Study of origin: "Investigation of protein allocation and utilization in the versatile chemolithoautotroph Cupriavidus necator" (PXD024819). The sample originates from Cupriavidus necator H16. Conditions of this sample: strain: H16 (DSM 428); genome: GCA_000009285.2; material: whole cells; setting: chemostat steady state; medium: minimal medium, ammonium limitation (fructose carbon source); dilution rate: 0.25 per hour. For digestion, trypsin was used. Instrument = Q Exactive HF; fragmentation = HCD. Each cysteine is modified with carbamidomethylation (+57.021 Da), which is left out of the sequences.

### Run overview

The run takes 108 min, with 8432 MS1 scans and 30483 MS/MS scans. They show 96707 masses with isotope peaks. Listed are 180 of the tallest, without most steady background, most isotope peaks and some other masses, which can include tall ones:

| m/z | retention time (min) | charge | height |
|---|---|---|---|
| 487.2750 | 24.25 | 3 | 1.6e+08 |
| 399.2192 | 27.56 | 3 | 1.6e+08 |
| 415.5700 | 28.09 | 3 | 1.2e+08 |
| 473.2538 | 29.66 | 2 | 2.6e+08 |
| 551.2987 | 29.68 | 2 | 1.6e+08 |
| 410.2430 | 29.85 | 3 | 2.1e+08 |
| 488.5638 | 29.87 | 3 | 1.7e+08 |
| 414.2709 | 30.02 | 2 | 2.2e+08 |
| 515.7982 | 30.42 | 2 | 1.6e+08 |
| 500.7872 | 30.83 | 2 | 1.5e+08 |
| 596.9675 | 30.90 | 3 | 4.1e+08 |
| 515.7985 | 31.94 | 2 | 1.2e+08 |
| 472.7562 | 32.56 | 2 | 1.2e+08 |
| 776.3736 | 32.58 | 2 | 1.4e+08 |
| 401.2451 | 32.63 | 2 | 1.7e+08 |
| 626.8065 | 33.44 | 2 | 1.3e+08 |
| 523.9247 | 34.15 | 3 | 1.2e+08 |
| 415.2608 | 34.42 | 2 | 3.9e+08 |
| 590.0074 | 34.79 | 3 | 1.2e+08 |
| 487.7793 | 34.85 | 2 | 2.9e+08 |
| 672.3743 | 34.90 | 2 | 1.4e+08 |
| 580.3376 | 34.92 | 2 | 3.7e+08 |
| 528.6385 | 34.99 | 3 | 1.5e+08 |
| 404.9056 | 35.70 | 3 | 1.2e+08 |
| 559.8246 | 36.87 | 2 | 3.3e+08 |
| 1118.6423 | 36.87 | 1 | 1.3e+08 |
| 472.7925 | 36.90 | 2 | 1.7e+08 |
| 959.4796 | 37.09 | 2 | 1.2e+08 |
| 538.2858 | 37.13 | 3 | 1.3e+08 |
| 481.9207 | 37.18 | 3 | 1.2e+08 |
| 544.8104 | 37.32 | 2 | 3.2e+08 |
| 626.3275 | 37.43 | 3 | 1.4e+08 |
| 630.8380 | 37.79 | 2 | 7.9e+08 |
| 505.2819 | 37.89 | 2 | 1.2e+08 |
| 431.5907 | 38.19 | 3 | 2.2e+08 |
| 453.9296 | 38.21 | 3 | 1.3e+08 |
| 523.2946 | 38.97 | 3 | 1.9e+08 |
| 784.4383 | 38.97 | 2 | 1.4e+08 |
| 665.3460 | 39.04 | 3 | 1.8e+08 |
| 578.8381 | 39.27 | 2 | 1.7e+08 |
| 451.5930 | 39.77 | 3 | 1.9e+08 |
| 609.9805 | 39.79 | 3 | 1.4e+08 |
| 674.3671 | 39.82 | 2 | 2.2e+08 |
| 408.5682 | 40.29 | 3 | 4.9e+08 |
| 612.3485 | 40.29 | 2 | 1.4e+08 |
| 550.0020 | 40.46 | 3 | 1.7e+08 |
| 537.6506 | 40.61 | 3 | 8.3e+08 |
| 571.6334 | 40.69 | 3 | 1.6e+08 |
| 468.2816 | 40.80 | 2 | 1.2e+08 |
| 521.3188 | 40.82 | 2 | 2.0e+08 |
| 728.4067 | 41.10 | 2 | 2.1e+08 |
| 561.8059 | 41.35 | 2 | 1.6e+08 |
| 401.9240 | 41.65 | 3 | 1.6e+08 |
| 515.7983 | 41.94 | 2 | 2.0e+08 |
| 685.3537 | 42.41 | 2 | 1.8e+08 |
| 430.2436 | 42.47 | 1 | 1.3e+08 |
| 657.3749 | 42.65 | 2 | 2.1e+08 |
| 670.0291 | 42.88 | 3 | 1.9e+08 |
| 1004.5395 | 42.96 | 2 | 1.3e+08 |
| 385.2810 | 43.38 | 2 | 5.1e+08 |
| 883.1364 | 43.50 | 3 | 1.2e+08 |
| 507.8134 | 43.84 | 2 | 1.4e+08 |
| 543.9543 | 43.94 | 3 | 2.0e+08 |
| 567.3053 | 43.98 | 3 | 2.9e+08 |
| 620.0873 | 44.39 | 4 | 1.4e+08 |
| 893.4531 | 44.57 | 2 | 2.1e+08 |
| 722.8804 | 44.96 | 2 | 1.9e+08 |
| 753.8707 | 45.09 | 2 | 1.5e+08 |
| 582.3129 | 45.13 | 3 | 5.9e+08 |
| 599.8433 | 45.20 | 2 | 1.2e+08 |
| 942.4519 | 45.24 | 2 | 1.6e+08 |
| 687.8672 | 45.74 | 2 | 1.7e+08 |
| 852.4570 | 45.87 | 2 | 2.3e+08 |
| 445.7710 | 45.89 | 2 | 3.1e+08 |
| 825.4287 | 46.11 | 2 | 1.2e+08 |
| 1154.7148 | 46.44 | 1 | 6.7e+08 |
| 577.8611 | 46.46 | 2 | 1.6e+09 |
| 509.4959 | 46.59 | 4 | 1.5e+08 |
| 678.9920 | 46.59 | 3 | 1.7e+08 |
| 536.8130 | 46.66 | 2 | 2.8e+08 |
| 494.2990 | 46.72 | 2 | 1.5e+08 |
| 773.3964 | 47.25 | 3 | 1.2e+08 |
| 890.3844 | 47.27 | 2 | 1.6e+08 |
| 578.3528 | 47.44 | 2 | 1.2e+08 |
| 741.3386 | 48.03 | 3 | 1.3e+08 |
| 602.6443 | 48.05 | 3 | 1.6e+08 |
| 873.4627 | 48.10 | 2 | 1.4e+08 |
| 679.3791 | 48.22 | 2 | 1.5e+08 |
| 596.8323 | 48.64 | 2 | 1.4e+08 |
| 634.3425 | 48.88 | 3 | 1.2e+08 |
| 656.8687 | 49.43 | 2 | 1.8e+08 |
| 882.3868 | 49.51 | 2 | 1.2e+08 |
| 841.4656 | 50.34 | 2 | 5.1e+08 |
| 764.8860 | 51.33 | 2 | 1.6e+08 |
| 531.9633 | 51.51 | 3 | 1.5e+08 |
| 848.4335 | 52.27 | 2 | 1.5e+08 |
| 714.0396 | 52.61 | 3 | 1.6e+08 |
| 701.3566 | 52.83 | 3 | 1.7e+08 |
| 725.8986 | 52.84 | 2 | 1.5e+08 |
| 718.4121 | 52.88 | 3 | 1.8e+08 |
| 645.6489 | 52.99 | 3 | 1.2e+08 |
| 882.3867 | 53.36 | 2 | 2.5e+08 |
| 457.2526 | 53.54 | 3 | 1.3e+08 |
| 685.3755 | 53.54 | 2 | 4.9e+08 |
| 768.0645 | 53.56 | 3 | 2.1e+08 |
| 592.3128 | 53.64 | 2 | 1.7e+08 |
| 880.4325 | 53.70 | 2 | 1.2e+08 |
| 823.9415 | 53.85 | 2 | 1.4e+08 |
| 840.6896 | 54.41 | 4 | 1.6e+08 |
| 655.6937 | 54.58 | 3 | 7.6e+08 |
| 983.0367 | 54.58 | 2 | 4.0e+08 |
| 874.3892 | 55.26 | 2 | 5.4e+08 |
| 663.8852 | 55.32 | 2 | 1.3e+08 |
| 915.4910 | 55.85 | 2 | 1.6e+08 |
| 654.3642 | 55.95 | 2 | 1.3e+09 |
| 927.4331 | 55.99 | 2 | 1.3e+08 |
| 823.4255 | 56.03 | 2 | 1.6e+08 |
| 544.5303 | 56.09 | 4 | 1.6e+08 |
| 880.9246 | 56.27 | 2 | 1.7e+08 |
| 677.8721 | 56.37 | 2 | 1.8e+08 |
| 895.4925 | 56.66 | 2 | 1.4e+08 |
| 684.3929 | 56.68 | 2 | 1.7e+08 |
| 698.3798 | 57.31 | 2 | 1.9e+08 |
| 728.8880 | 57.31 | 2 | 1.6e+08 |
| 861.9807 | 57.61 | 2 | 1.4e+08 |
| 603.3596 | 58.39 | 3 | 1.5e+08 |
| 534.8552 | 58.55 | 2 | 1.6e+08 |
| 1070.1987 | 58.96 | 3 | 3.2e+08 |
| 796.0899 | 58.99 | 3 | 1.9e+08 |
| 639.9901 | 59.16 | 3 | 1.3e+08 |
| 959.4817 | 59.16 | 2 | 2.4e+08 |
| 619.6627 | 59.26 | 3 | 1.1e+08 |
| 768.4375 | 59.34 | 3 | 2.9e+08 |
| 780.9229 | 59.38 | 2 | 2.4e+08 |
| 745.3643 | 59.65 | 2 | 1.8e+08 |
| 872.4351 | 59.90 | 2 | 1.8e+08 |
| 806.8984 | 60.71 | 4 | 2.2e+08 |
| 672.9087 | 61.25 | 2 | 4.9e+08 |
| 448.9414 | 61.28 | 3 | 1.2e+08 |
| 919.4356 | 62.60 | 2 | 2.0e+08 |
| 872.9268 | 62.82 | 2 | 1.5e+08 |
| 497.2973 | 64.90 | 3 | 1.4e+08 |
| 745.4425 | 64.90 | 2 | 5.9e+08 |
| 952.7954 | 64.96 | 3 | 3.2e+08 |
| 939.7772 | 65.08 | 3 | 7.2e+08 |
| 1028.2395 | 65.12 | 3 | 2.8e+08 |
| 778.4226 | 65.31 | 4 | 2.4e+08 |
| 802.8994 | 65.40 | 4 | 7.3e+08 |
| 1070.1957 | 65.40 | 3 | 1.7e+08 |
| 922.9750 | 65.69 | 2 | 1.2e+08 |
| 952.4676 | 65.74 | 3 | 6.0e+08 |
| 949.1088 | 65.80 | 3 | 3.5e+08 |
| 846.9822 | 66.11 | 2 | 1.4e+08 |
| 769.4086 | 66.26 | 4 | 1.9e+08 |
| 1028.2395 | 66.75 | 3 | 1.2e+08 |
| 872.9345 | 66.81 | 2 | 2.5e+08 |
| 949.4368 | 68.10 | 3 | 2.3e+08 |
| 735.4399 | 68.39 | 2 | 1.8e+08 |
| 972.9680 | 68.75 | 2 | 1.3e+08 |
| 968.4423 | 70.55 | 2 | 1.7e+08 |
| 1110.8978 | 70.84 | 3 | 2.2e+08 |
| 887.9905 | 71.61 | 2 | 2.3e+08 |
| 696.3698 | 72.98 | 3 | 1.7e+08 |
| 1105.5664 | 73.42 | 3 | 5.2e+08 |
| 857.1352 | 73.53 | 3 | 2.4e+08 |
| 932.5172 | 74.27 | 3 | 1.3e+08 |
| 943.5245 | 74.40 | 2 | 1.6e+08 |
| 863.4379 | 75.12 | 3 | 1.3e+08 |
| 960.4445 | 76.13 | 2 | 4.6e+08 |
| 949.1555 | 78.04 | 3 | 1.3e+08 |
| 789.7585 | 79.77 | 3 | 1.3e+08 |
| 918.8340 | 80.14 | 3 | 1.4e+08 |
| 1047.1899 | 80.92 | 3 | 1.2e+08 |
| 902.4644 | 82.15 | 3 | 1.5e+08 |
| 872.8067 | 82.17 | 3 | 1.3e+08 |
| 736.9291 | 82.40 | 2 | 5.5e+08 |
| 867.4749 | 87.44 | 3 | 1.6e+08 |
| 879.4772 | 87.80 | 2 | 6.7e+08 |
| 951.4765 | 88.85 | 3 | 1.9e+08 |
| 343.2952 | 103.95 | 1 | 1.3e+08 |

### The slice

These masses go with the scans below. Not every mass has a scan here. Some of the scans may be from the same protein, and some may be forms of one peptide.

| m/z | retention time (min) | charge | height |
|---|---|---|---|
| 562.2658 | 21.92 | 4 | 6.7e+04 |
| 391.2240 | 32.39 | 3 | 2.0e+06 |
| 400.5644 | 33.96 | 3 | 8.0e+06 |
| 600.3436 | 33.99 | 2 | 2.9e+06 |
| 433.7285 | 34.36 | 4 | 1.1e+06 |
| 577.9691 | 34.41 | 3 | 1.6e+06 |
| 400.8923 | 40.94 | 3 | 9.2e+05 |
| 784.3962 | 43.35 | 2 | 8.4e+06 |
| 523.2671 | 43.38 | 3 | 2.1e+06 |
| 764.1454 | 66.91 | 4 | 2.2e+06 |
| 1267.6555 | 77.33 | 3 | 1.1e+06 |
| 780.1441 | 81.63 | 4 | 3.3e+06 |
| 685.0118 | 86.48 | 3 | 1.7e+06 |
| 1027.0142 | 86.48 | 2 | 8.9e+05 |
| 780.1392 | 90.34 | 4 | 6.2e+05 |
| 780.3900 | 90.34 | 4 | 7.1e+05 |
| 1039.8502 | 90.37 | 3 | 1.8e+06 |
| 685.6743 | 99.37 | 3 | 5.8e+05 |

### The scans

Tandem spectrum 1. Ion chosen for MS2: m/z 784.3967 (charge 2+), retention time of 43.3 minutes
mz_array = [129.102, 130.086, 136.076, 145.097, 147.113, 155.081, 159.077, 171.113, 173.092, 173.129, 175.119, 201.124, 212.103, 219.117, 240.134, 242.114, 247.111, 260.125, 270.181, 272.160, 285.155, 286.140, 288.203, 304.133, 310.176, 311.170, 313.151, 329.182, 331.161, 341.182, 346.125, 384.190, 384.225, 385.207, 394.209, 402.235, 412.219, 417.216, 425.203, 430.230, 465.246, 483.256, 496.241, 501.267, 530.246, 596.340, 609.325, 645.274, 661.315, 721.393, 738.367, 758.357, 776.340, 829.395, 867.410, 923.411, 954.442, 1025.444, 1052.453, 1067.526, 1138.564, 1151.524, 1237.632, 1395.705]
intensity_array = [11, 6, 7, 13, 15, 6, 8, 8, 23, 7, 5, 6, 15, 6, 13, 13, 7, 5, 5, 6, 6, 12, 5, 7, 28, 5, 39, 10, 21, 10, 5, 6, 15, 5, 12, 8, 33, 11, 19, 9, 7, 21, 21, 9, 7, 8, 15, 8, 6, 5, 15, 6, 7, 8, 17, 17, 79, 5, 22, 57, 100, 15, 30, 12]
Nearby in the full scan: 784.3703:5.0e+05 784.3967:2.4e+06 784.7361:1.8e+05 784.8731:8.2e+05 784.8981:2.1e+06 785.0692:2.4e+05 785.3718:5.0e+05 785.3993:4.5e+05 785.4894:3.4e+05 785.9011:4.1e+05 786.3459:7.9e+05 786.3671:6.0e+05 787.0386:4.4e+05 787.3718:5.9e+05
Putative peptide: ATGTVALSEELADYK
ID confidence: 99%
Interpreted peaks: 1138.564 -> y10 | 954.442 -> y8 | 1067.526 -> y9 | 313.151 -> b4-H2O | 412.219 -> b5-H2O | 1237.632 -> y11 | 310.176 -> y2 | 173.092 -> b2 | 331.161 -> b4 | 496.241 -> y4 | 483.256 -> b6-H2O | 425.203 -> y3 | 867.410 -> y7 | 212.103 -> b3-H2O | 147.113 -> y1 | 738.367 -> y6 | 609.325 -> y5 | 145.097 -> a2 | 242.114 -> internal-TGT-H2O | 1395.705 -> y13 | 129.102 -> y1-H2O | 329.182 -> internal-GTVA | 430.230 -> b5 | 501.267 -> b6 | 596.340 -> b7-H2O | 402.235 -> a5 | 159.077 -> internal-TG | 173.129 -> internal-TV-CO | 136.076 -> immonium Y | 201.124 -> internal-TV | 155.081 -> b2-H2O | 130.086 -> y1-NH3 | 272.160 -> internal-TVA | 260.125 -> internal-TGT | 346.125 -> internal-SEE
Further peaks fit a co-eluting peptide: IGVM[+15.9949]VEFDGDEAAAK, charge 2, m/z 784.37; its peaks: 171.113 -> b2 | 270.181 -> b3 | 417.216 -> b4 | 661.315 -> y7 | 776.340 -> y8 | 923.411 -> y9 | 1052.453 -> y10 | 1151.524 -> y11

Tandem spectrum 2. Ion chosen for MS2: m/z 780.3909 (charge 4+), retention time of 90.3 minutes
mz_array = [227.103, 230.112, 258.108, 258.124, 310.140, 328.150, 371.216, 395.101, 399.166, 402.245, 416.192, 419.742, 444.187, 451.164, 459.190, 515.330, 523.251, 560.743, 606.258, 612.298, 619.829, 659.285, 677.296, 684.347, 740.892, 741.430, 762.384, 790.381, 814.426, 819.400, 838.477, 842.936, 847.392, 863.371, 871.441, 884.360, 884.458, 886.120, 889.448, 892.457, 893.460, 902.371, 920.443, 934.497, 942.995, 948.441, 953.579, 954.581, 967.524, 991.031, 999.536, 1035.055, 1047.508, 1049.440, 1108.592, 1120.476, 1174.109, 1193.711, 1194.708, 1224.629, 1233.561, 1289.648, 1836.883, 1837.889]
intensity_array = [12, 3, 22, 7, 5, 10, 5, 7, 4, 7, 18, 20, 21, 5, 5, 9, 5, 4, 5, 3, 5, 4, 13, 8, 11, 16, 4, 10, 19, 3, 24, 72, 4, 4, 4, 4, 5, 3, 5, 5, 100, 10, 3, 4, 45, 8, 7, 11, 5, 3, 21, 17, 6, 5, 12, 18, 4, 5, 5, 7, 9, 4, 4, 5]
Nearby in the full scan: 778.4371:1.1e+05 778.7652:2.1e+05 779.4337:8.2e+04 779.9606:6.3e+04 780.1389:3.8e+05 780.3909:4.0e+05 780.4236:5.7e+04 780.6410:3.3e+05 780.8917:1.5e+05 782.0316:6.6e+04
Putative peptide: N[+0.9840]AAWPETMFALVTGFLERDEPPELGVAR with an M+1 precursor
ID confidence: 90%
Interpreted peaks: 893.460 -> y16²⁺ | 842.936 -> y15²⁺ | 942.995 -> y17²⁺ | 838.477 -> y8 | 258.108 -> b3 | 999.536 -> y18²⁺ | 444.187 -> b4 | 419.742 -> y8²⁺ | 814.426 -> y14²⁺ | 1120.476 -> b10 | 416.192 -> a4 | 1035.055 -> y19²⁺ | 741.430 -> y7 | 677.296 -> internal-PETMFA | 1108.592 -> y20²⁺ | 227.103 -> internal-PE | 740.892 -> y13²⁺ | 328.150 -> internal-PET | 902.371 -> b8 | 515.330 -> y5 | 1233.561 -> b11 | 684.347 -> y12²⁺ | 1224.629 -> y22²⁺ | 402.245 -> y4 | 258.124 -> internal-AW | 967.524 -> y9 | 619.829 -> y11²⁺ | 884.458 -> y16-H2O²⁺ | 1049.440 -> b9 | 606.258 -> internal-PETMF | 371.216 -> y7²⁺ | 459.190 -> internal-PETM | 310.140 -> internal-PET-H2O | 1174.109 -> y21²⁺ | 884.360 -> b8-H2O | 230.112 -> a3 | 991.031 -> y18-NH3²⁺

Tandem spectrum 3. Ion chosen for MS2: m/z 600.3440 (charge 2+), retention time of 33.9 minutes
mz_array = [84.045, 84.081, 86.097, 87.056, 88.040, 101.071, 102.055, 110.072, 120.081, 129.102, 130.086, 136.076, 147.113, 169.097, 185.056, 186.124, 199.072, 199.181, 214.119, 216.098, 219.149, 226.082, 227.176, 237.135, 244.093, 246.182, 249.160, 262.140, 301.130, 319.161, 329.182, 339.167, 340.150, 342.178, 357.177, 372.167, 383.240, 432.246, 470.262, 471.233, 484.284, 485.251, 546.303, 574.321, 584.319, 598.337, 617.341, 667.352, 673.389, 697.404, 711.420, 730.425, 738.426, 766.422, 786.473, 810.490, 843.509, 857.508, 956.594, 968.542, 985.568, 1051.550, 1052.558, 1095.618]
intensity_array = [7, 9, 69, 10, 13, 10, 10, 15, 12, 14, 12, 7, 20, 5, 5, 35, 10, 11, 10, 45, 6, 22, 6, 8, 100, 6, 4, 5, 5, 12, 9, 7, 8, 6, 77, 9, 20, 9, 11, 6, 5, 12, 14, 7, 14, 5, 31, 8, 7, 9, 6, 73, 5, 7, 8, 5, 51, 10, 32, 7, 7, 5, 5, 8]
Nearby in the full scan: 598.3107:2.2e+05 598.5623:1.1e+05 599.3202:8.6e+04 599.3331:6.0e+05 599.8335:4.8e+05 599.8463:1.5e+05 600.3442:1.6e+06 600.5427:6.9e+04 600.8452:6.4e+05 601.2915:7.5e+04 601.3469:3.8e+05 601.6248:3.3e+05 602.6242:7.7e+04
Putative peptide: NELIIAYHVK
ID confidence: 99%
Interpreted peaks: 244.093 -> b2 | 357.177 -> b3 | 730.425 -> y6 | 86.097 -> immonium L/I | 843.509 -> y7 | 216.098 -> a2 | 956.594 -> y8 | 617.341 -> y5 | 226.082 -> b2-H2O | 383.240 -> y3 | 147.113 -> y1 | 110.072 -> immonium H | 546.303 -> y4 | 129.102 -> y1-H2O | 130.086 -> y1-NH3 | 485.251 -> internal-IAYH | 470.262 -> b4 | 199.181 -> internal-LI-CO | 87.056 -> a1 | 102.055 -> immonium E | 84.081 -> immonium K-NH3 | 372.167 -> internal-AYH | 329.182 -> a3 | 237.135 -> internal-HV | 340.150 -> b3-NH3 | 136.076 -> immonium Y | 339.167 -> b3-H2O | 84.045 -> immonium E-H2O | 246.182 -> y2 | 471.233 -> internal-AYHV | 227.176 -> internal-LI | 301.130 -> internal-YH
Further peaks fit a co-eluting peptide: NVQALVENLAK, charge 2, m/z 599.84; its peaks: 214.119 -> b2 | 342.178 -> b3 | 574.321 -> y5 | 673.389 -> y6 | 786.473 -> y7 | 857.508 -> y8 | 985.568 -> y9

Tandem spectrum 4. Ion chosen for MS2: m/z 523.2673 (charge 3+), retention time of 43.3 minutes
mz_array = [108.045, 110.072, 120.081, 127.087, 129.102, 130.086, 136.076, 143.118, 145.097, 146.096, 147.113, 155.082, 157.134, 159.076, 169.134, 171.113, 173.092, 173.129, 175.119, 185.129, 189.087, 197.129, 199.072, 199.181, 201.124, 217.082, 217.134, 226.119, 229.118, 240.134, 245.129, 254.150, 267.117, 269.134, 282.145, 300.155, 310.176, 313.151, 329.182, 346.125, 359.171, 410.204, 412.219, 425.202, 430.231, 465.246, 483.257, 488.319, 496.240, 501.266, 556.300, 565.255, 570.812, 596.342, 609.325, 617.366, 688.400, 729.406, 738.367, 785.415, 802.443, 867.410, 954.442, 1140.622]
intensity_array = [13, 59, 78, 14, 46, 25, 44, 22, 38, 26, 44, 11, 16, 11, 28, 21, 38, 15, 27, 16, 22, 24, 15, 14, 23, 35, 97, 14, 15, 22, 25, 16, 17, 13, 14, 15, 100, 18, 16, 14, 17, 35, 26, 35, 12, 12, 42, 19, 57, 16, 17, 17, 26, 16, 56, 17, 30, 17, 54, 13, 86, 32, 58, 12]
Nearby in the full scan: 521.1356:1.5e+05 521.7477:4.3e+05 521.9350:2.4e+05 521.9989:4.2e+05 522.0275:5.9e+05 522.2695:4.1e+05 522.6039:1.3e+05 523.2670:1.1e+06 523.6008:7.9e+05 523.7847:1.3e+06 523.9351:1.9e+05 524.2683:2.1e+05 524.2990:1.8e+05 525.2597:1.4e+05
The same neutral mass as scan 1, in a different charge state and at about the same time. Shared peaks include that scan's y1, y2, y3, y4, y5, y6, y7 and y8.
Putative peptide: ATGTVALSEELADYK
ID confidence: 99%
Interpreted peaks: 310.176 -> y2 | 954.442 -> y8 | 496.240 -> y4 | 609.325 -> y5 | 738.367 -> y6 | 129.102 -> y1-H2O | 147.113 -> y1 | 136.076 -> immonium Y | 483.257 -> b6-H2O | 145.097 -> a2 | 173.092 -> b2 | 425.202 -> y3 | 867.410 -> y7 | 412.219 -> b5-H2O | 130.086 -> y1-NH3 | 313.151 -> b4-H2O | 501.266 -> b6 | 596.342 -> b7-H2O | 329.182 -> internal-GTVA | 300.155 -> internal-LAD | 346.125 -> internal-SEE | 430.231 -> b5 | 155.082 -> b2-H2O

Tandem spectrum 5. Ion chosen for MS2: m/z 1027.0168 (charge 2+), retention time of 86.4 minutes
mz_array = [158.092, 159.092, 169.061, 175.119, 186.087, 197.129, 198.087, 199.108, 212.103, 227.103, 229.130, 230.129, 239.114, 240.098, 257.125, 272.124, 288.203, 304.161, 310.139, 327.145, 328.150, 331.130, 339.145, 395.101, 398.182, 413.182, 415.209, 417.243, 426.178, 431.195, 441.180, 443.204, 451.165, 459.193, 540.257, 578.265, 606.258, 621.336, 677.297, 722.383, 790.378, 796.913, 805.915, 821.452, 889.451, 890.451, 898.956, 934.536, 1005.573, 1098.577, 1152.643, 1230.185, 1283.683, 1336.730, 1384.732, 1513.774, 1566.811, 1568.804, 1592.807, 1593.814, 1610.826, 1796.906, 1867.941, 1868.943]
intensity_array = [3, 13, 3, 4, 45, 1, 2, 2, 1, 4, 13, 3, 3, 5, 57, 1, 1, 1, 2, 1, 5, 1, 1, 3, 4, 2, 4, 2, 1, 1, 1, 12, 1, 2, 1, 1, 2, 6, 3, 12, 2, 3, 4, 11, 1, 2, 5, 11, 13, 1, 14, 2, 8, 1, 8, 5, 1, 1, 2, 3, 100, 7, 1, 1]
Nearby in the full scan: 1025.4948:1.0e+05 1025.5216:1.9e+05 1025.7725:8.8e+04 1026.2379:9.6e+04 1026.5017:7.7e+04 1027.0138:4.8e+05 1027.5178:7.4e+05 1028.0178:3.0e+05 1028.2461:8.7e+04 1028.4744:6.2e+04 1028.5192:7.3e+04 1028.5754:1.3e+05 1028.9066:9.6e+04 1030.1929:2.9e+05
Putative peptide: NAAWPETMFALVTGFLER
ID confidence: 99%
Interpreted peaks: 1610.826 -> y14 | 257.125 -> b3 | 186.087 -> b2 | 1152.643 -> y10 | 159.092 -> immonium W | 229.130 -> a3 | 1005.573 -> y9 | 722.383 -> y6 | 443.204 -> b4 | 821.452 -> y7 | 934.536 -> y8 | 1384.732 -> y12 | 1283.683 -> y11 | 1796.906 -> y15 | 621.336 -> y5 | 240.098 -> b3-NH3 | 1513.774 -> y13 | 328.150 -> internal-PET | 898.956 -> y15²⁺ | 175.119 -> y1 | 227.103 -> internal-PE | 805.915 -> y14²⁺ | 415.209 -> a4 | 169.061 -> b2-NH3 | 158.092 -> a2 | 239.114 -> b3-H2O | 1593.814 -> y14-H2O isotope | 677.297 -> internal-PETMFA | 796.913 -> y14-H2O²⁺ | 199.108 -> internal-PE-CO | 459.193 -> internal-PETM | 890.451 -> y15-NH3²⁺ | 606.258 -> internal-PETMF | 310.139 -> internal-PET-H2O | 1592.807 -> y14-H2O | 413.182 -> internal-WPE | 417.243 -> y3 | 304.161 -> y2 | 1868.943 -> y16 isotope | 426.178 -> b4-NH3 | 1867.941 -> y16 | 540.257 -> b5

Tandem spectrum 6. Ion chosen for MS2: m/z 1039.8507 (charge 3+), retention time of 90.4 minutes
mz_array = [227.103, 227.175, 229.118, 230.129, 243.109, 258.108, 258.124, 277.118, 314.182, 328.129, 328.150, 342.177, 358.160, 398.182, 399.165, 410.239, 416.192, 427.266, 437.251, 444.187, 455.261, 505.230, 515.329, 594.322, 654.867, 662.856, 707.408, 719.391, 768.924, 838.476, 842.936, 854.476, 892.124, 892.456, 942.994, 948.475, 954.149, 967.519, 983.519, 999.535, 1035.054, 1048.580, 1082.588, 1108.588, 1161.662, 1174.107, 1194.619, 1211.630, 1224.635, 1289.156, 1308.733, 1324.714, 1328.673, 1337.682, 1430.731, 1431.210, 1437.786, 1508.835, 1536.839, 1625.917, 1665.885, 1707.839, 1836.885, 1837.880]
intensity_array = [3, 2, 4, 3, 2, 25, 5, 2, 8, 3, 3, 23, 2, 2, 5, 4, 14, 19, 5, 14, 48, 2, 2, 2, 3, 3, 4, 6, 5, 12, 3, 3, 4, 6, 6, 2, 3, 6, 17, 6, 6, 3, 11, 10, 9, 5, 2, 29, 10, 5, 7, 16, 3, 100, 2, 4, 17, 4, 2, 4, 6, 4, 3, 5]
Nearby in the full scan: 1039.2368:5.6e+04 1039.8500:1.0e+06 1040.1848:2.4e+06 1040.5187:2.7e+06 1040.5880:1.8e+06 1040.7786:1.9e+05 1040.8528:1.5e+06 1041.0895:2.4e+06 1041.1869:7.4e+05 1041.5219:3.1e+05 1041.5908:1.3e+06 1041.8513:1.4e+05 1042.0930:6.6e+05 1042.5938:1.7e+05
Putative peptide: N[+0.9840]AAWPETMFALVTGFLERDEPPELGVAR
ID confidence: 85%
Interpreted peaks: 1337.682 -> y24²⁺ | 258.108 -> b3 | 416.192 -> a4 | 444.187 -> b4 | 838.476 -> y8 | 1108.588 -> y20²⁺ | 1224.635 -> y22²⁺ | 999.535 -> y18²⁺ | 967.519 -> y9 | 942.994 -> y17²⁺ | 1035.054 -> y19²⁺ | 1289.156 -> y23²⁺ | 1174.107 -> y21²⁺ | 258.124 -> internal-AW | 328.150 -> internal-PET | 954.149 -> y25³⁺ | 230.129 -> internal-AW-CO | 842.936 -> y15²⁺ | 227.103 -> internal-PE | 1328.673 -> y24-H2O²⁺ | 515.329 -> y5 | 1430.731 -> y25²⁺

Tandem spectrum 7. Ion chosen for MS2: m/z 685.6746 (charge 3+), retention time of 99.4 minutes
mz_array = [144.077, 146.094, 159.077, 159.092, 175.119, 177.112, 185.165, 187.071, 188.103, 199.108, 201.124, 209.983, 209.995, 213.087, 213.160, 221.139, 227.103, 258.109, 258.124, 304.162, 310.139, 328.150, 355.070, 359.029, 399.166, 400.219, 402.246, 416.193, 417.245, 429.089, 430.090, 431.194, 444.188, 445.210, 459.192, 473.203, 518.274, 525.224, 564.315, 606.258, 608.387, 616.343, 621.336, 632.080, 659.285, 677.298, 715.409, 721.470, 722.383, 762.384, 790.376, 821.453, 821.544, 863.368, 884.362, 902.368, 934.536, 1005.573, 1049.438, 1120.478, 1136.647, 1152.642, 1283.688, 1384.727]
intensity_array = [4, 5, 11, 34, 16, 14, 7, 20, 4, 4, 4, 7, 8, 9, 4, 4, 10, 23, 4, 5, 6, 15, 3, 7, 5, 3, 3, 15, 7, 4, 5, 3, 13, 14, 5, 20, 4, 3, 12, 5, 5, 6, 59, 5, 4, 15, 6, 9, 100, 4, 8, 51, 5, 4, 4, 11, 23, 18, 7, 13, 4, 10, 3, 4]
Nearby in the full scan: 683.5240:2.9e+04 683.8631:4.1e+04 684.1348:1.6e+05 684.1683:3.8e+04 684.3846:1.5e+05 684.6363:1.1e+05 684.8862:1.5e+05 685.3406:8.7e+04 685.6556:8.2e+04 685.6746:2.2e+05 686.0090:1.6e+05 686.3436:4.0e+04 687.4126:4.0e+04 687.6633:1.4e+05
Putative peptide: N[+0.9840]AAWPETMFALVTGFLER with an M+1 precursor
ID confidence: 90%
Interpreted peaks: 722.383 -> y6 | 621.336 -> y5 | 821.453 -> y7 | 159.092 -> immonium W | 934.536 -> y8 | 258.109 -> b3 | 187.071 -> b2 | 1005.573 -> y9 | 175.119 -> y1 | 328.150 -> internal-PET | 677.298 -> internal-PETMFA | 416.193 -> a4 | 444.188 -> b4 | 1120.478 -> b10 | 564.315 -> y4 | 902.368 -> b8 | 159.077 -> a2 | 227.103 -> internal-PE | 1152.642 -> y10 | 1049.438 -> b9 | 417.245 -> y3 | 185.165 -> internal-LV-CO | 310.139 -> internal-PET-H2O | 606.258 -> internal-PETMF | 304.162 -> y2 | 459.192 -> internal-PETM | 258.124 -> internal-AW | 199.108 -> internal-PE-CO | 201.124 -> internal-VT | 1384.727 -> y12 | 884.362 -> b8-H2O | 213.160 -> internal-LV | 400.219 -> y3-NH3 | 1283.688 -> y11

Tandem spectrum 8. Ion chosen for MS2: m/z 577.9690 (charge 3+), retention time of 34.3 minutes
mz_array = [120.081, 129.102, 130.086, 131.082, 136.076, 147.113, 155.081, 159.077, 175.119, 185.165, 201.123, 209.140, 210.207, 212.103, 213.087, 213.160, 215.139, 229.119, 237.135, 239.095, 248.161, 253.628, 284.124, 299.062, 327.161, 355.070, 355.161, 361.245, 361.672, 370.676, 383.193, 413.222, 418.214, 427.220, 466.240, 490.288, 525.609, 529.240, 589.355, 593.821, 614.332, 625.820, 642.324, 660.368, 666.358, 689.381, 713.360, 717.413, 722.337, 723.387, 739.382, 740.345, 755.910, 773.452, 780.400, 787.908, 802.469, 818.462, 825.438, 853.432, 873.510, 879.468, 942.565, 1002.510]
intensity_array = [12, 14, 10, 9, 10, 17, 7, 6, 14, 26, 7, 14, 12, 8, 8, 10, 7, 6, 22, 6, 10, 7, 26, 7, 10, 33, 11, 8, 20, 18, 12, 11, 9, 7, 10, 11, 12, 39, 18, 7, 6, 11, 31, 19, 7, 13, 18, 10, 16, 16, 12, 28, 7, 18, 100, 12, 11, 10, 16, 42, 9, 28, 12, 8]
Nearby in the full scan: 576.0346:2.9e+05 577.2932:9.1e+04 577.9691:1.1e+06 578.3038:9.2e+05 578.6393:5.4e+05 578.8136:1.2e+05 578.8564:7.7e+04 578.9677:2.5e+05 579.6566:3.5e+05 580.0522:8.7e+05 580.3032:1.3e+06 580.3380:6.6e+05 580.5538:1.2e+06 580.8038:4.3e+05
Putative peptide: RPHDFSLVGGSLQYR
ID confidence: 99%
Interpreted peaks: 780.400 -> y7 | 853.432 -> b7 | 879.468 -> y8 | 740.345 -> b6 | 237.135 -> b2-NH3 | 361.672 -> b6-H2O²⁺ | 370.676 -> b6²⁺ | 722.337 -> b6-H2O | 825.438 -> a7 | 175.119 -> y1 | 120.081 -> immonium F | 327.161 -> b5²⁺ | 136.076 -> immonium Y | 466.240 -> y3 | 418.214 -> b7-H2O²⁺ | 427.220 -> b7²⁺ | 253.628 -> b4²⁺ | 666.358 -> y5
Further peaks fit a co-eluting peptide: HVYEIASNTQVELTK, charge 3, m/z 577.97; its peaks: 147.113 -> y1 | 248.161 -> y2 | 361.245 -> y3 | 490.288 -> y4 | 529.240 -> b4 | 589.355 -> y5 | 642.324 -> b5 | 713.360 -> b6 | 717.413 -> y6 | 818.462 -> y7

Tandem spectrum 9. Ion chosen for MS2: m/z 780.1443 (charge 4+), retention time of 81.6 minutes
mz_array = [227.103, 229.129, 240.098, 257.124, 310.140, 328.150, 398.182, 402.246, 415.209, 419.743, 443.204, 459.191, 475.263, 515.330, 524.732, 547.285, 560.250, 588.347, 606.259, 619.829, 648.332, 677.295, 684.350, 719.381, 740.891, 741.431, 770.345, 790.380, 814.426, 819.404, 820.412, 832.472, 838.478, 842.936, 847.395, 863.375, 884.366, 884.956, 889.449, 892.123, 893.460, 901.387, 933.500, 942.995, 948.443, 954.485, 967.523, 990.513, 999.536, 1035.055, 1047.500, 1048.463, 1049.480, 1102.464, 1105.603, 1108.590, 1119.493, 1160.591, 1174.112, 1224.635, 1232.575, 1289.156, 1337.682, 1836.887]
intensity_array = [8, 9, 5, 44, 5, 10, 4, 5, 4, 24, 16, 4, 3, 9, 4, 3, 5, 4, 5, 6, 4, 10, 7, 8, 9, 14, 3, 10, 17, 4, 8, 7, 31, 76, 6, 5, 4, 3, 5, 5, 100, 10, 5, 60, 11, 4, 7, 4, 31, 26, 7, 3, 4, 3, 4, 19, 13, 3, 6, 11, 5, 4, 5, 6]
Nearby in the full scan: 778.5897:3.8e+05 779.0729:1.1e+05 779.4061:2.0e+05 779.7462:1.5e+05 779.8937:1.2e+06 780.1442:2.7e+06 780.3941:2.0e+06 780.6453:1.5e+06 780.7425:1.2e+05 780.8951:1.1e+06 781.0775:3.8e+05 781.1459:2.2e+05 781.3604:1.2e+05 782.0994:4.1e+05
Putative peptide: NAAWPETMFALVTGFLERDEPPELGVAR with an M+1 precursor
ID confidence: 99%
Interpreted peaks: 893.460 -> y16²⁺ | 842.936 -> y15²⁺ | 942.995 -> y17²⁺ | 257.124 -> b3 | 838.478 -> y8 | 999.536 -> y18²⁺ | 1035.055 -> y19²⁺ | 419.743 -> y8²⁺ | 1108.590 -> y20²⁺ | 814.426 -> y14²⁺ | 443.204 -> b4 | 741.431 -> y7 | 1119.493 -> b10 | 1224.635 -> y22²⁺ | 901.387 -> b8 | 677.295 -> internal-PETMFA | 328.150 -> internal-PET | 515.330 -> y5 | 229.129 -> a3 | 740.891 -> y13²⁺ | 227.103 -> internal-PE | 684.350 -> y12²⁺ | 967.523 -> y9 | 619.829 -> y11²⁺ | 1174.112 -> y21²⁺ | 240.098 -> b3-NH3 | 1337.682 -> y24²⁺ | 402.246 -> y4 | 310.140 -> internal-PET-H2O | 892.123 -> y24³⁺ | 606.259 -> internal-PETMF | 1232.575 -> b11 | 459.191 -> internal-PETM | 1289.156 -> y23²⁺ | 415.209 -> a4 | 884.366 -> b8-NH3 | 770.345 -> b7 | 1048.463 -> b9 | 1102.464 -> b10-NH3 | 475.263 -> y9-H2O²⁺

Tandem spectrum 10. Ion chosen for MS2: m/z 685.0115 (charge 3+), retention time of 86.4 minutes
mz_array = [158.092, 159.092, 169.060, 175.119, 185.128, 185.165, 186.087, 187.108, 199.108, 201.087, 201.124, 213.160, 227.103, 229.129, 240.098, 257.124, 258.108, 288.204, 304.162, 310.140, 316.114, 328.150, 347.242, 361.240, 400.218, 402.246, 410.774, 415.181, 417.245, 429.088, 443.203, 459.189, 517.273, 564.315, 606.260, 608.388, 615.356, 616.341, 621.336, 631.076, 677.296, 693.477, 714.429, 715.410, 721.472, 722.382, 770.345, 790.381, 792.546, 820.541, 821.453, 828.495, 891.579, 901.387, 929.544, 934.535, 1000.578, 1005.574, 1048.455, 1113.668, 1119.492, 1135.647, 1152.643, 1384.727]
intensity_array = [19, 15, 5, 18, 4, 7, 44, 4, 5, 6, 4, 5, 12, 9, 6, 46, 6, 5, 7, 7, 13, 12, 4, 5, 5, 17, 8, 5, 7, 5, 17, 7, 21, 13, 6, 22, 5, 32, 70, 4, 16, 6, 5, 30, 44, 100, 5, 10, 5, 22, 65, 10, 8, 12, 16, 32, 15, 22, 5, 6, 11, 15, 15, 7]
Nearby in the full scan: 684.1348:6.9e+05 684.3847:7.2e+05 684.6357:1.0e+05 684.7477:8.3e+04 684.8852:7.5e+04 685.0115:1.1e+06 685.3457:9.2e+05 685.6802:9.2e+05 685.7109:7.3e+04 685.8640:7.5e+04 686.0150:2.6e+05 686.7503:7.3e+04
Same neutral mass as scan 5, at another charge and at about the same time. Recurring here: scan 5's y3, y5, y6, y7, y8, y9, y10 and y12.
Putative peptide: NAAWPETMFALVTGFLER
ID confidence: 99%
Interpreted peaks: 722.382 -> y6 | 621.336 -> y5 | 821.453 -> y7 | 257.124 -> b3 | 186.087 -> b2 | 934.535 -> y8 | 1005.574 -> y9 | 158.092 -> a2 | 175.119 -> y1 | 443.203 -> b4 | 677.296 -> internal-PETMFA | 159.092 -> immonium W | 1152.643 -> y10 | 564.315 -> y4 | 328.150 -> internal-PET | 901.387 -> b8 | 227.103 -> internal-PE | 1119.492 -> b10 | 229.129 -> a3 | 1384.727 -> y12 | 310.140 -> internal-PET-H2O | 304.162 -> y2 | 459.189 -> internal-PETM | 417.245 -> y3 | 185.165 -> internal-LV-CO | 606.260 -> internal-PETMF | 240.098 -> b3-NH3 | 770.345 -> b7 | 1048.455 -> b9 | 169.060 -> b2-NH3 | 400.218 -> y3-NH3 | 213.160 -> internal-LV | 199.108 -> internal-PE-CO | 185.128 -> internal-AL | 201.124 -> internal-VT

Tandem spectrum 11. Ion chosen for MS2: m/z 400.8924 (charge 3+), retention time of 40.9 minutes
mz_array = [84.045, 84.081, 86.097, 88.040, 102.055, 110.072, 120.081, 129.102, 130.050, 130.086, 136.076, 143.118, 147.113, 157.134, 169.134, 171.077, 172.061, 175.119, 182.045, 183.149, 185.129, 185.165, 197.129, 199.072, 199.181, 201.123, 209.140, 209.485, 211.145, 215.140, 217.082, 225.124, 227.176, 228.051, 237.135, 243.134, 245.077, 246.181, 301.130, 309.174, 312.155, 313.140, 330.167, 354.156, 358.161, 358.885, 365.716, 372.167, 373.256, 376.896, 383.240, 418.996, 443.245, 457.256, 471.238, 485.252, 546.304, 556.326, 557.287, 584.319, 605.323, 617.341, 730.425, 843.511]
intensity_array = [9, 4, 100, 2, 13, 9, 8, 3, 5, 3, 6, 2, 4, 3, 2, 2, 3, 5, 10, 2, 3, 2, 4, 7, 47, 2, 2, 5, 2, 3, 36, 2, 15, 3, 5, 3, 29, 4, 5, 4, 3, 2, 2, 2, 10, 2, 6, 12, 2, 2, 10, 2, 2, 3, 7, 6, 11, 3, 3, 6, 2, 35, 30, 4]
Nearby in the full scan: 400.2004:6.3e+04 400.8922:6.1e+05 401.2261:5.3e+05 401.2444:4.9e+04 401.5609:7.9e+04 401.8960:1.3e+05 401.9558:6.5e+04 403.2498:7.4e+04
Relative to scan 3, the neutral mass is about 0.98 Da heavier. The peaks in common include that scan's y1, y2, y3, y4, y5, y6 and y7. Moved by the same mass: scan 3's b2 to 245.077, b3 to 358.161.
Putative peptide: N[+0.9840]ELIIAYHVK
ID confidence: 95%
Interpreted peaks: 86.097 -> immonium L/I | 199.181 -> internal-LI-CO | 217.082 -> a2 | 617.341 -> y5 | 730.425 -> y6 | 245.077 -> b2 | 227.176 -> internal-LI | 102.055 -> immonium E | 372.167 -> internal-AYH | 546.304 -> y4 | 358.161 -> b3 | 383.240 -> y3 | 110.072 -> immonium H | 84.045 -> immonium E-H2O | 471.238 -> internal-AYHV | 365.716 -> y6²⁺ | 136.076 -> immonium Y | 485.252 -> internal-IAYH | 237.135 -> internal-HV | 301.130 -> internal-YH | 147.113 -> y1 | 843.511 -> y7 | 84.081 -> immonium K-NH3 | 246.181 -> y2 | 309.174 -> y5²⁺ | 129.102 -> y1-H2O | 157.134 -> internal-IA-CO | 215.140 -> internal-EL-CO | 243.134 -> internal-EL | 130.086 -> y1-NH3 | 228.051 -> b2-NH3 | 185.129 -> internal-IA | 209.140 -> internal-HV-CO | 88.040 -> a1 | 225.124 -> internal-EL-H2O | 330.167 -> a3

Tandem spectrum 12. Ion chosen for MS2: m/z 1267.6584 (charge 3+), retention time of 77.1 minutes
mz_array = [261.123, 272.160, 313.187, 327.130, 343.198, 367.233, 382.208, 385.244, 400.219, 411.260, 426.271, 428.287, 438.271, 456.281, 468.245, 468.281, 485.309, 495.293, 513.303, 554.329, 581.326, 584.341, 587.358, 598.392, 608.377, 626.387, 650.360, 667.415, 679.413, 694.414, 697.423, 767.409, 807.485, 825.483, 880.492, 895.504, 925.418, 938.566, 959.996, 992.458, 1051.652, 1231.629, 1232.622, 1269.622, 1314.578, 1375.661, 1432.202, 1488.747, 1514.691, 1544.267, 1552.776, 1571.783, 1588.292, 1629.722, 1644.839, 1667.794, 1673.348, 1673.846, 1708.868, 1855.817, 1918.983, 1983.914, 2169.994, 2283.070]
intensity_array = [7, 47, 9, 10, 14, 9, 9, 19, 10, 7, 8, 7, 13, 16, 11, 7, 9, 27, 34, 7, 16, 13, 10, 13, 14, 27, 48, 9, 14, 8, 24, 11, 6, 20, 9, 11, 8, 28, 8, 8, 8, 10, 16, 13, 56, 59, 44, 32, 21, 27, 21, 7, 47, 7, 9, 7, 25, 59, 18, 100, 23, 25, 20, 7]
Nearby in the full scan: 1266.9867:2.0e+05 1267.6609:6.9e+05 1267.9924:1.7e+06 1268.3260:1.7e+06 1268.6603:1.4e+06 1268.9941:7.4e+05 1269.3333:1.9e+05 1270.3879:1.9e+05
Putative peptide: SALLAGLAQILPDAALLWKPEDTVPYECDGLAAYR
ID confidence: 99%
Interpreted peaks: 1855.817 -> y16 | 1375.661 -> y24²⁺ | 1673.846 -> y30²⁺ isotope | 1314.578 -> y11 | 650.360 -> y6 | 1588.292 -> y28²⁺ | 272.160 -> b3 | 1432.202 -> y25²⁺ | 513.303 -> b6 | 1488.747 -> y26²⁺ | 938.566 -> b10 | 1544.267 -> y27-NH3²⁺ | 626.387 -> b7 | 495.293 -> b6-H2O | 1673.348 -> y30²⁺ | 1983.914 -> y17 | 697.423 -> b8 | 1514.691 -> y13 | 1552.776 -> y27²⁺ | 2169.994 -> y18 | 825.483 -> b9 | 385.244 -> b4 | 1708.868 -> y31²⁺ | 581.326 -> internal-PDAALL | 456.281 -> b5 | 608.377 -> b7-H2O | 679.413 -> b8-H2O | 598.392 -> a7 | 438.271 -> b5-H2O | 1269.622 -> y22²⁺ | 468.245 -> internal-PDAAL | 1644.839 -> y29²⁺ | 367.233 -> b4-H2O | 485.309 -> a6 | 313.187 -> internal-LAQ | 992.458 -> y17²⁺ | 925.418 -> y8 | 426.271 -> internal-LAQI | 1051.652 -> b11 | 428.287 -> a5 | 261.123 -> internal-PY | 1629.722 -> y14 | 2283.070 -> y19

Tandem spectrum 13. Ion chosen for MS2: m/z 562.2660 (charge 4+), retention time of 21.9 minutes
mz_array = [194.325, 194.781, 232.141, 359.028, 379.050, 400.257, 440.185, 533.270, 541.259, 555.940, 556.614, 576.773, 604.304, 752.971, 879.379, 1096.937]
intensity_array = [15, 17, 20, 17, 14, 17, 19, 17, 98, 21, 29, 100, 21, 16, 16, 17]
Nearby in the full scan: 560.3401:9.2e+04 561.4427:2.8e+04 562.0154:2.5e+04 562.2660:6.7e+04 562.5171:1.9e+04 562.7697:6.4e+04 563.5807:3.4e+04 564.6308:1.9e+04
Putative peptide: MNAPHEAQTIAPDGAHATAEGR with an M+1 precursor
ID confidence: 90%
Interpreted peaks: 576.773 -> y12²⁺ | 541.259 -> y11²⁺ | 604.304 -> y6 | 232.141 -> y2 | 533.270 -> y5 | 879.379 -> b8

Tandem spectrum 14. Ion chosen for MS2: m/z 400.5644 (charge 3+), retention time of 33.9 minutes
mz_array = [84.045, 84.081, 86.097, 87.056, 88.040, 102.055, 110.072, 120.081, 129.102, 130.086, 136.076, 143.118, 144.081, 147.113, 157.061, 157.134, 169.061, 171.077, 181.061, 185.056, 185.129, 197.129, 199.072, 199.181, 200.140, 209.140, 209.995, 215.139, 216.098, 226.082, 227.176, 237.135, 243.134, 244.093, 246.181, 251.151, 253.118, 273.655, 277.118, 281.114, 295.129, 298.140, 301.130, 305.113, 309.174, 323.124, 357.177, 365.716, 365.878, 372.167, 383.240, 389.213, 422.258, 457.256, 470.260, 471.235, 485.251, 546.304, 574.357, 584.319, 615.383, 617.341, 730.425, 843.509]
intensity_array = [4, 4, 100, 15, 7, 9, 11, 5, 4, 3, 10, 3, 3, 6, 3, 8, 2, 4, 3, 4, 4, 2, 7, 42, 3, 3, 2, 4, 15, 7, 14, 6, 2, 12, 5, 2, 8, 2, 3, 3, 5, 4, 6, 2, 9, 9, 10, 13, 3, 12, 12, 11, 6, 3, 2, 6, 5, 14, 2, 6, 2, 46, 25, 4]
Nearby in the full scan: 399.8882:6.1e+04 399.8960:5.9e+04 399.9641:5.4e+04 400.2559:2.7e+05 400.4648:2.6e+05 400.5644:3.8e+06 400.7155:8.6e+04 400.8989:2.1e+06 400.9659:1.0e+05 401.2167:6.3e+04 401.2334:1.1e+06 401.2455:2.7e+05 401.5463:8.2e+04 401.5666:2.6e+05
The same neutral mass as scan 3, at another charge and at about the same time. Recurring here: scan 3's b4, y1, y2, y3, y4, y5, y6 and y7.
Putative peptide: NELIIAYHVK
ID confidence: 99%
Interpreted peaks: 86.097 -> immonium L/I | 617.341 -> y5 | 199.181 -> internal-LI-CO | 730.425 -> y6 | 216.098 -> a2 | 87.056 -> a1 | 546.304 -> y4 | 227.176 -> internal-LI | 365.716 -> y6²⁺ | 383.240 -> y3 | 244.093 -> b2 | 372.167 -> internal-AYH | 110.072 -> immonium H | 136.076 -> immonium Y | 357.177 -> b3 | 309.174 -> y5²⁺ | 102.055 -> immonium E | 157.134 -> internal-IA-CO | 226.082 -> b2-H2O | 147.113 -> y1 | 237.135 -> internal-HV | 422.258 -> y7²⁺ | 471.235 -> internal-AYHV | 301.130 -> internal-YH | 485.251 -> internal-IAYH | 246.181 -> y2 | 84.081 -> immonium K-NH3 | 185.129 -> internal-IA | 843.509 -> y7 | 84.045 -> immonium E-H2O | 129.102 -> y1-H2O | 215.139 -> internal-EL-CO | 130.086 -> y1-NH3 | 209.140 -> internal-HV-CO | 243.134 -> internal-EL | 273.655 -> y4²⁺ | 470.260 -> b4

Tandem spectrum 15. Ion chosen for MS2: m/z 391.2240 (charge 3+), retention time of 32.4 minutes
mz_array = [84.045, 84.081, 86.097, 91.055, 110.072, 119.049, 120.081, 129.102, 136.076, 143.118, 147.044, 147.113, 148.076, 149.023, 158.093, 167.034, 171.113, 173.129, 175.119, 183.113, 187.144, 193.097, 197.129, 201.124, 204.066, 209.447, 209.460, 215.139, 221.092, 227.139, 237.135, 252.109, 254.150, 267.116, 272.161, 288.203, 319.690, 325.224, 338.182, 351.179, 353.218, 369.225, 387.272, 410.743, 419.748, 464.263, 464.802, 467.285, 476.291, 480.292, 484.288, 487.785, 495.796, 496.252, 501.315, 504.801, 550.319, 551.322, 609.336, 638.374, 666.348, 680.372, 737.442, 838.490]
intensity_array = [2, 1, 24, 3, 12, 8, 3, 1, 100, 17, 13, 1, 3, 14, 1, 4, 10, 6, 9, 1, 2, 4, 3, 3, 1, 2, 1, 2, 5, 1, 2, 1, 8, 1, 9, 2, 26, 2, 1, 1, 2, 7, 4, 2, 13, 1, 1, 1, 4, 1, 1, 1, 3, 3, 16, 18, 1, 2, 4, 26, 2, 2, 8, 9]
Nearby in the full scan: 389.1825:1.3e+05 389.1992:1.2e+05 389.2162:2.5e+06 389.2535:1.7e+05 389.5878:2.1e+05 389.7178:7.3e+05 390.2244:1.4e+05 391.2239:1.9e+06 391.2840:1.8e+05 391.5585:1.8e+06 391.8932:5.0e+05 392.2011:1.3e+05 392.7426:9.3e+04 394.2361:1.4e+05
Putative peptide: YGLTVHNVLR
ID confidence: 99%
Interpreted peaks: 136.076 -> immonium Y | 638.374 -> y5 | 319.690 -> y5²⁺ | 86.097 -> immonium L/I | 504.801 -> y9²⁺ | 143.118 -> internal-GL-CO | 501.315 -> y4 | 419.748 -> y7²⁺ | 110.072 -> immonium H | 171.113 -> internal-GL | 272.161 -> internal-GLT | 175.119 -> y1 | 838.490 -> y7 | 737.442 -> y6 | 254.150 -> internal-GLT-H2O | 369.225 -> y6²⁺ | 173.129 -> internal-TV-CO | 221.092 -> b2 | 193.097 -> a2 | 476.291 -> y8²⁺ | 387.272 -> y3 | 495.796 -> y9-H2O²⁺ | 201.124 -> internal-TV | 197.129 -> internal-LT-H2O | 288.203 -> y2 | 237.135 -> internal-VH | 215.139 -> internal-LT | 187.144 -> internal-LT-CO | 410.743 -> y7-H2O²⁺ | 252.109 -> internal-HN | 338.182 -> internal-TVH | 484.288 -> y4-NH3 | 183.113 -> internal-TV-H2O | 158.093 -> y1-NH3 | 351.179 -> internal-VHN | 464.263 -> internal-HNVL | 467.285 -> y8-H2O²⁺

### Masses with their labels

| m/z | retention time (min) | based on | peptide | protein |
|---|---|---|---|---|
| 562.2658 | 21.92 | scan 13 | MNAPHEAQTIAPDGAHATAEGR with an M+1 precursor | glcD1 |
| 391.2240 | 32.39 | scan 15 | YGLTVHNVLR | glcD1 |
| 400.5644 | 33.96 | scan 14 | NELIIAYHVK | NADH pyrophosphatase I of the Nudix family of hydrolases (Q0K831) |
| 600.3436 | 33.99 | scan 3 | NELIIAYHVK | NADH pyrophosphatase I of the Nudix family of hydrolases (Q0K831) |
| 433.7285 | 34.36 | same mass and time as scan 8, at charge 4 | RPHDFSLVGGSLQYR | NADH pyrophosphatase I of the Nudix family of hydrolases (Q0K831) |
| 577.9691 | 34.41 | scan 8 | RPHDFSLVGGSLQYR | NADH pyrophosphatase I of the Nudix family of hydrolases (Q0K831) |
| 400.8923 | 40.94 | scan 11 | N[+0.9840]ELIIAYHVK | NADH pyrophosphatase I of the Nudix family of hydrolases (Q0K831) |
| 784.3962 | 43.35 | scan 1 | ATGTVALSEELADYK | NADH pyrophosphatase I of the Nudix family of hydrolases (Q0K831) |
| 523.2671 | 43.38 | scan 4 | ATGTVALSEELADYK | NADH pyrophosphatase I of the Nudix family of hydrolases (Q0K831) |
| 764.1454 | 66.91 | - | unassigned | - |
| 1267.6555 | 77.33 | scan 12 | SALLAGLAQILPDAALLWKPEDTVPYECDGLAAYR | glcD1 |
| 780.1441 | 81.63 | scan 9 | NAAWPETMFALVTGFLERDEPPELGVAR with an M+1 precursor | NADH pyrophosphatase I of the Nudix family of hydrolases (Q0K831) |
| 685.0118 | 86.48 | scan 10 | NAAWPETMFALVTGFLER | NADH pyrophosphatase I of the Nudix family of hydrolases (Q0K831) |
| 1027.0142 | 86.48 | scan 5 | NAAWPETMFALVTGFLER | NADH pyrophosphatase I of the Nudix family of hydrolases (Q0K831) |
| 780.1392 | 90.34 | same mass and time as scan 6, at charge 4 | N[+0.9840]AAWPETMFALVTGFLERDEPPELGVAR | NADH pyrophosphatase I of the Nudix family of hydrolases (Q0K831) |
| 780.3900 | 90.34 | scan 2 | N[+0.9840]AAWPETMFALVTGFLERDEPPELGVAR with an M+1 precursor | NADH pyrophosphatase I of the Nudix family of hydrolases (Q0K831) |
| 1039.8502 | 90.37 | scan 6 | N[+0.9840]AAWPETMFALVTGFLERDEPPELGVAR | NADH pyrophosphatase I of the Nudix family of hydrolases (Q0K831) |
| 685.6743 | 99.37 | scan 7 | N[+0.9840]AAWPETMFALVTGFLER with an M+1 precursor | NADH pyrophosphatase I of the Nudix family of hydrolases (Q0K831) |

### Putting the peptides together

- Scans 1, 2, 3, 4, 5, 6, 7, 8, 9, 10, 11 and 14: 5 peptides of NADH pyrophosphatase I of the Nudix family of hydrolases (H16_A2761, Q0K831). These scans cover residues 58-85, 110-134 and 179-193 of its 194 residues.
- Scans 12, 13 and 15: 3 peptides of FAD-binding protein (glcD1, Q0K752). These scans cover residues 1-22, 24-58 and 177-186 of its 504 residues.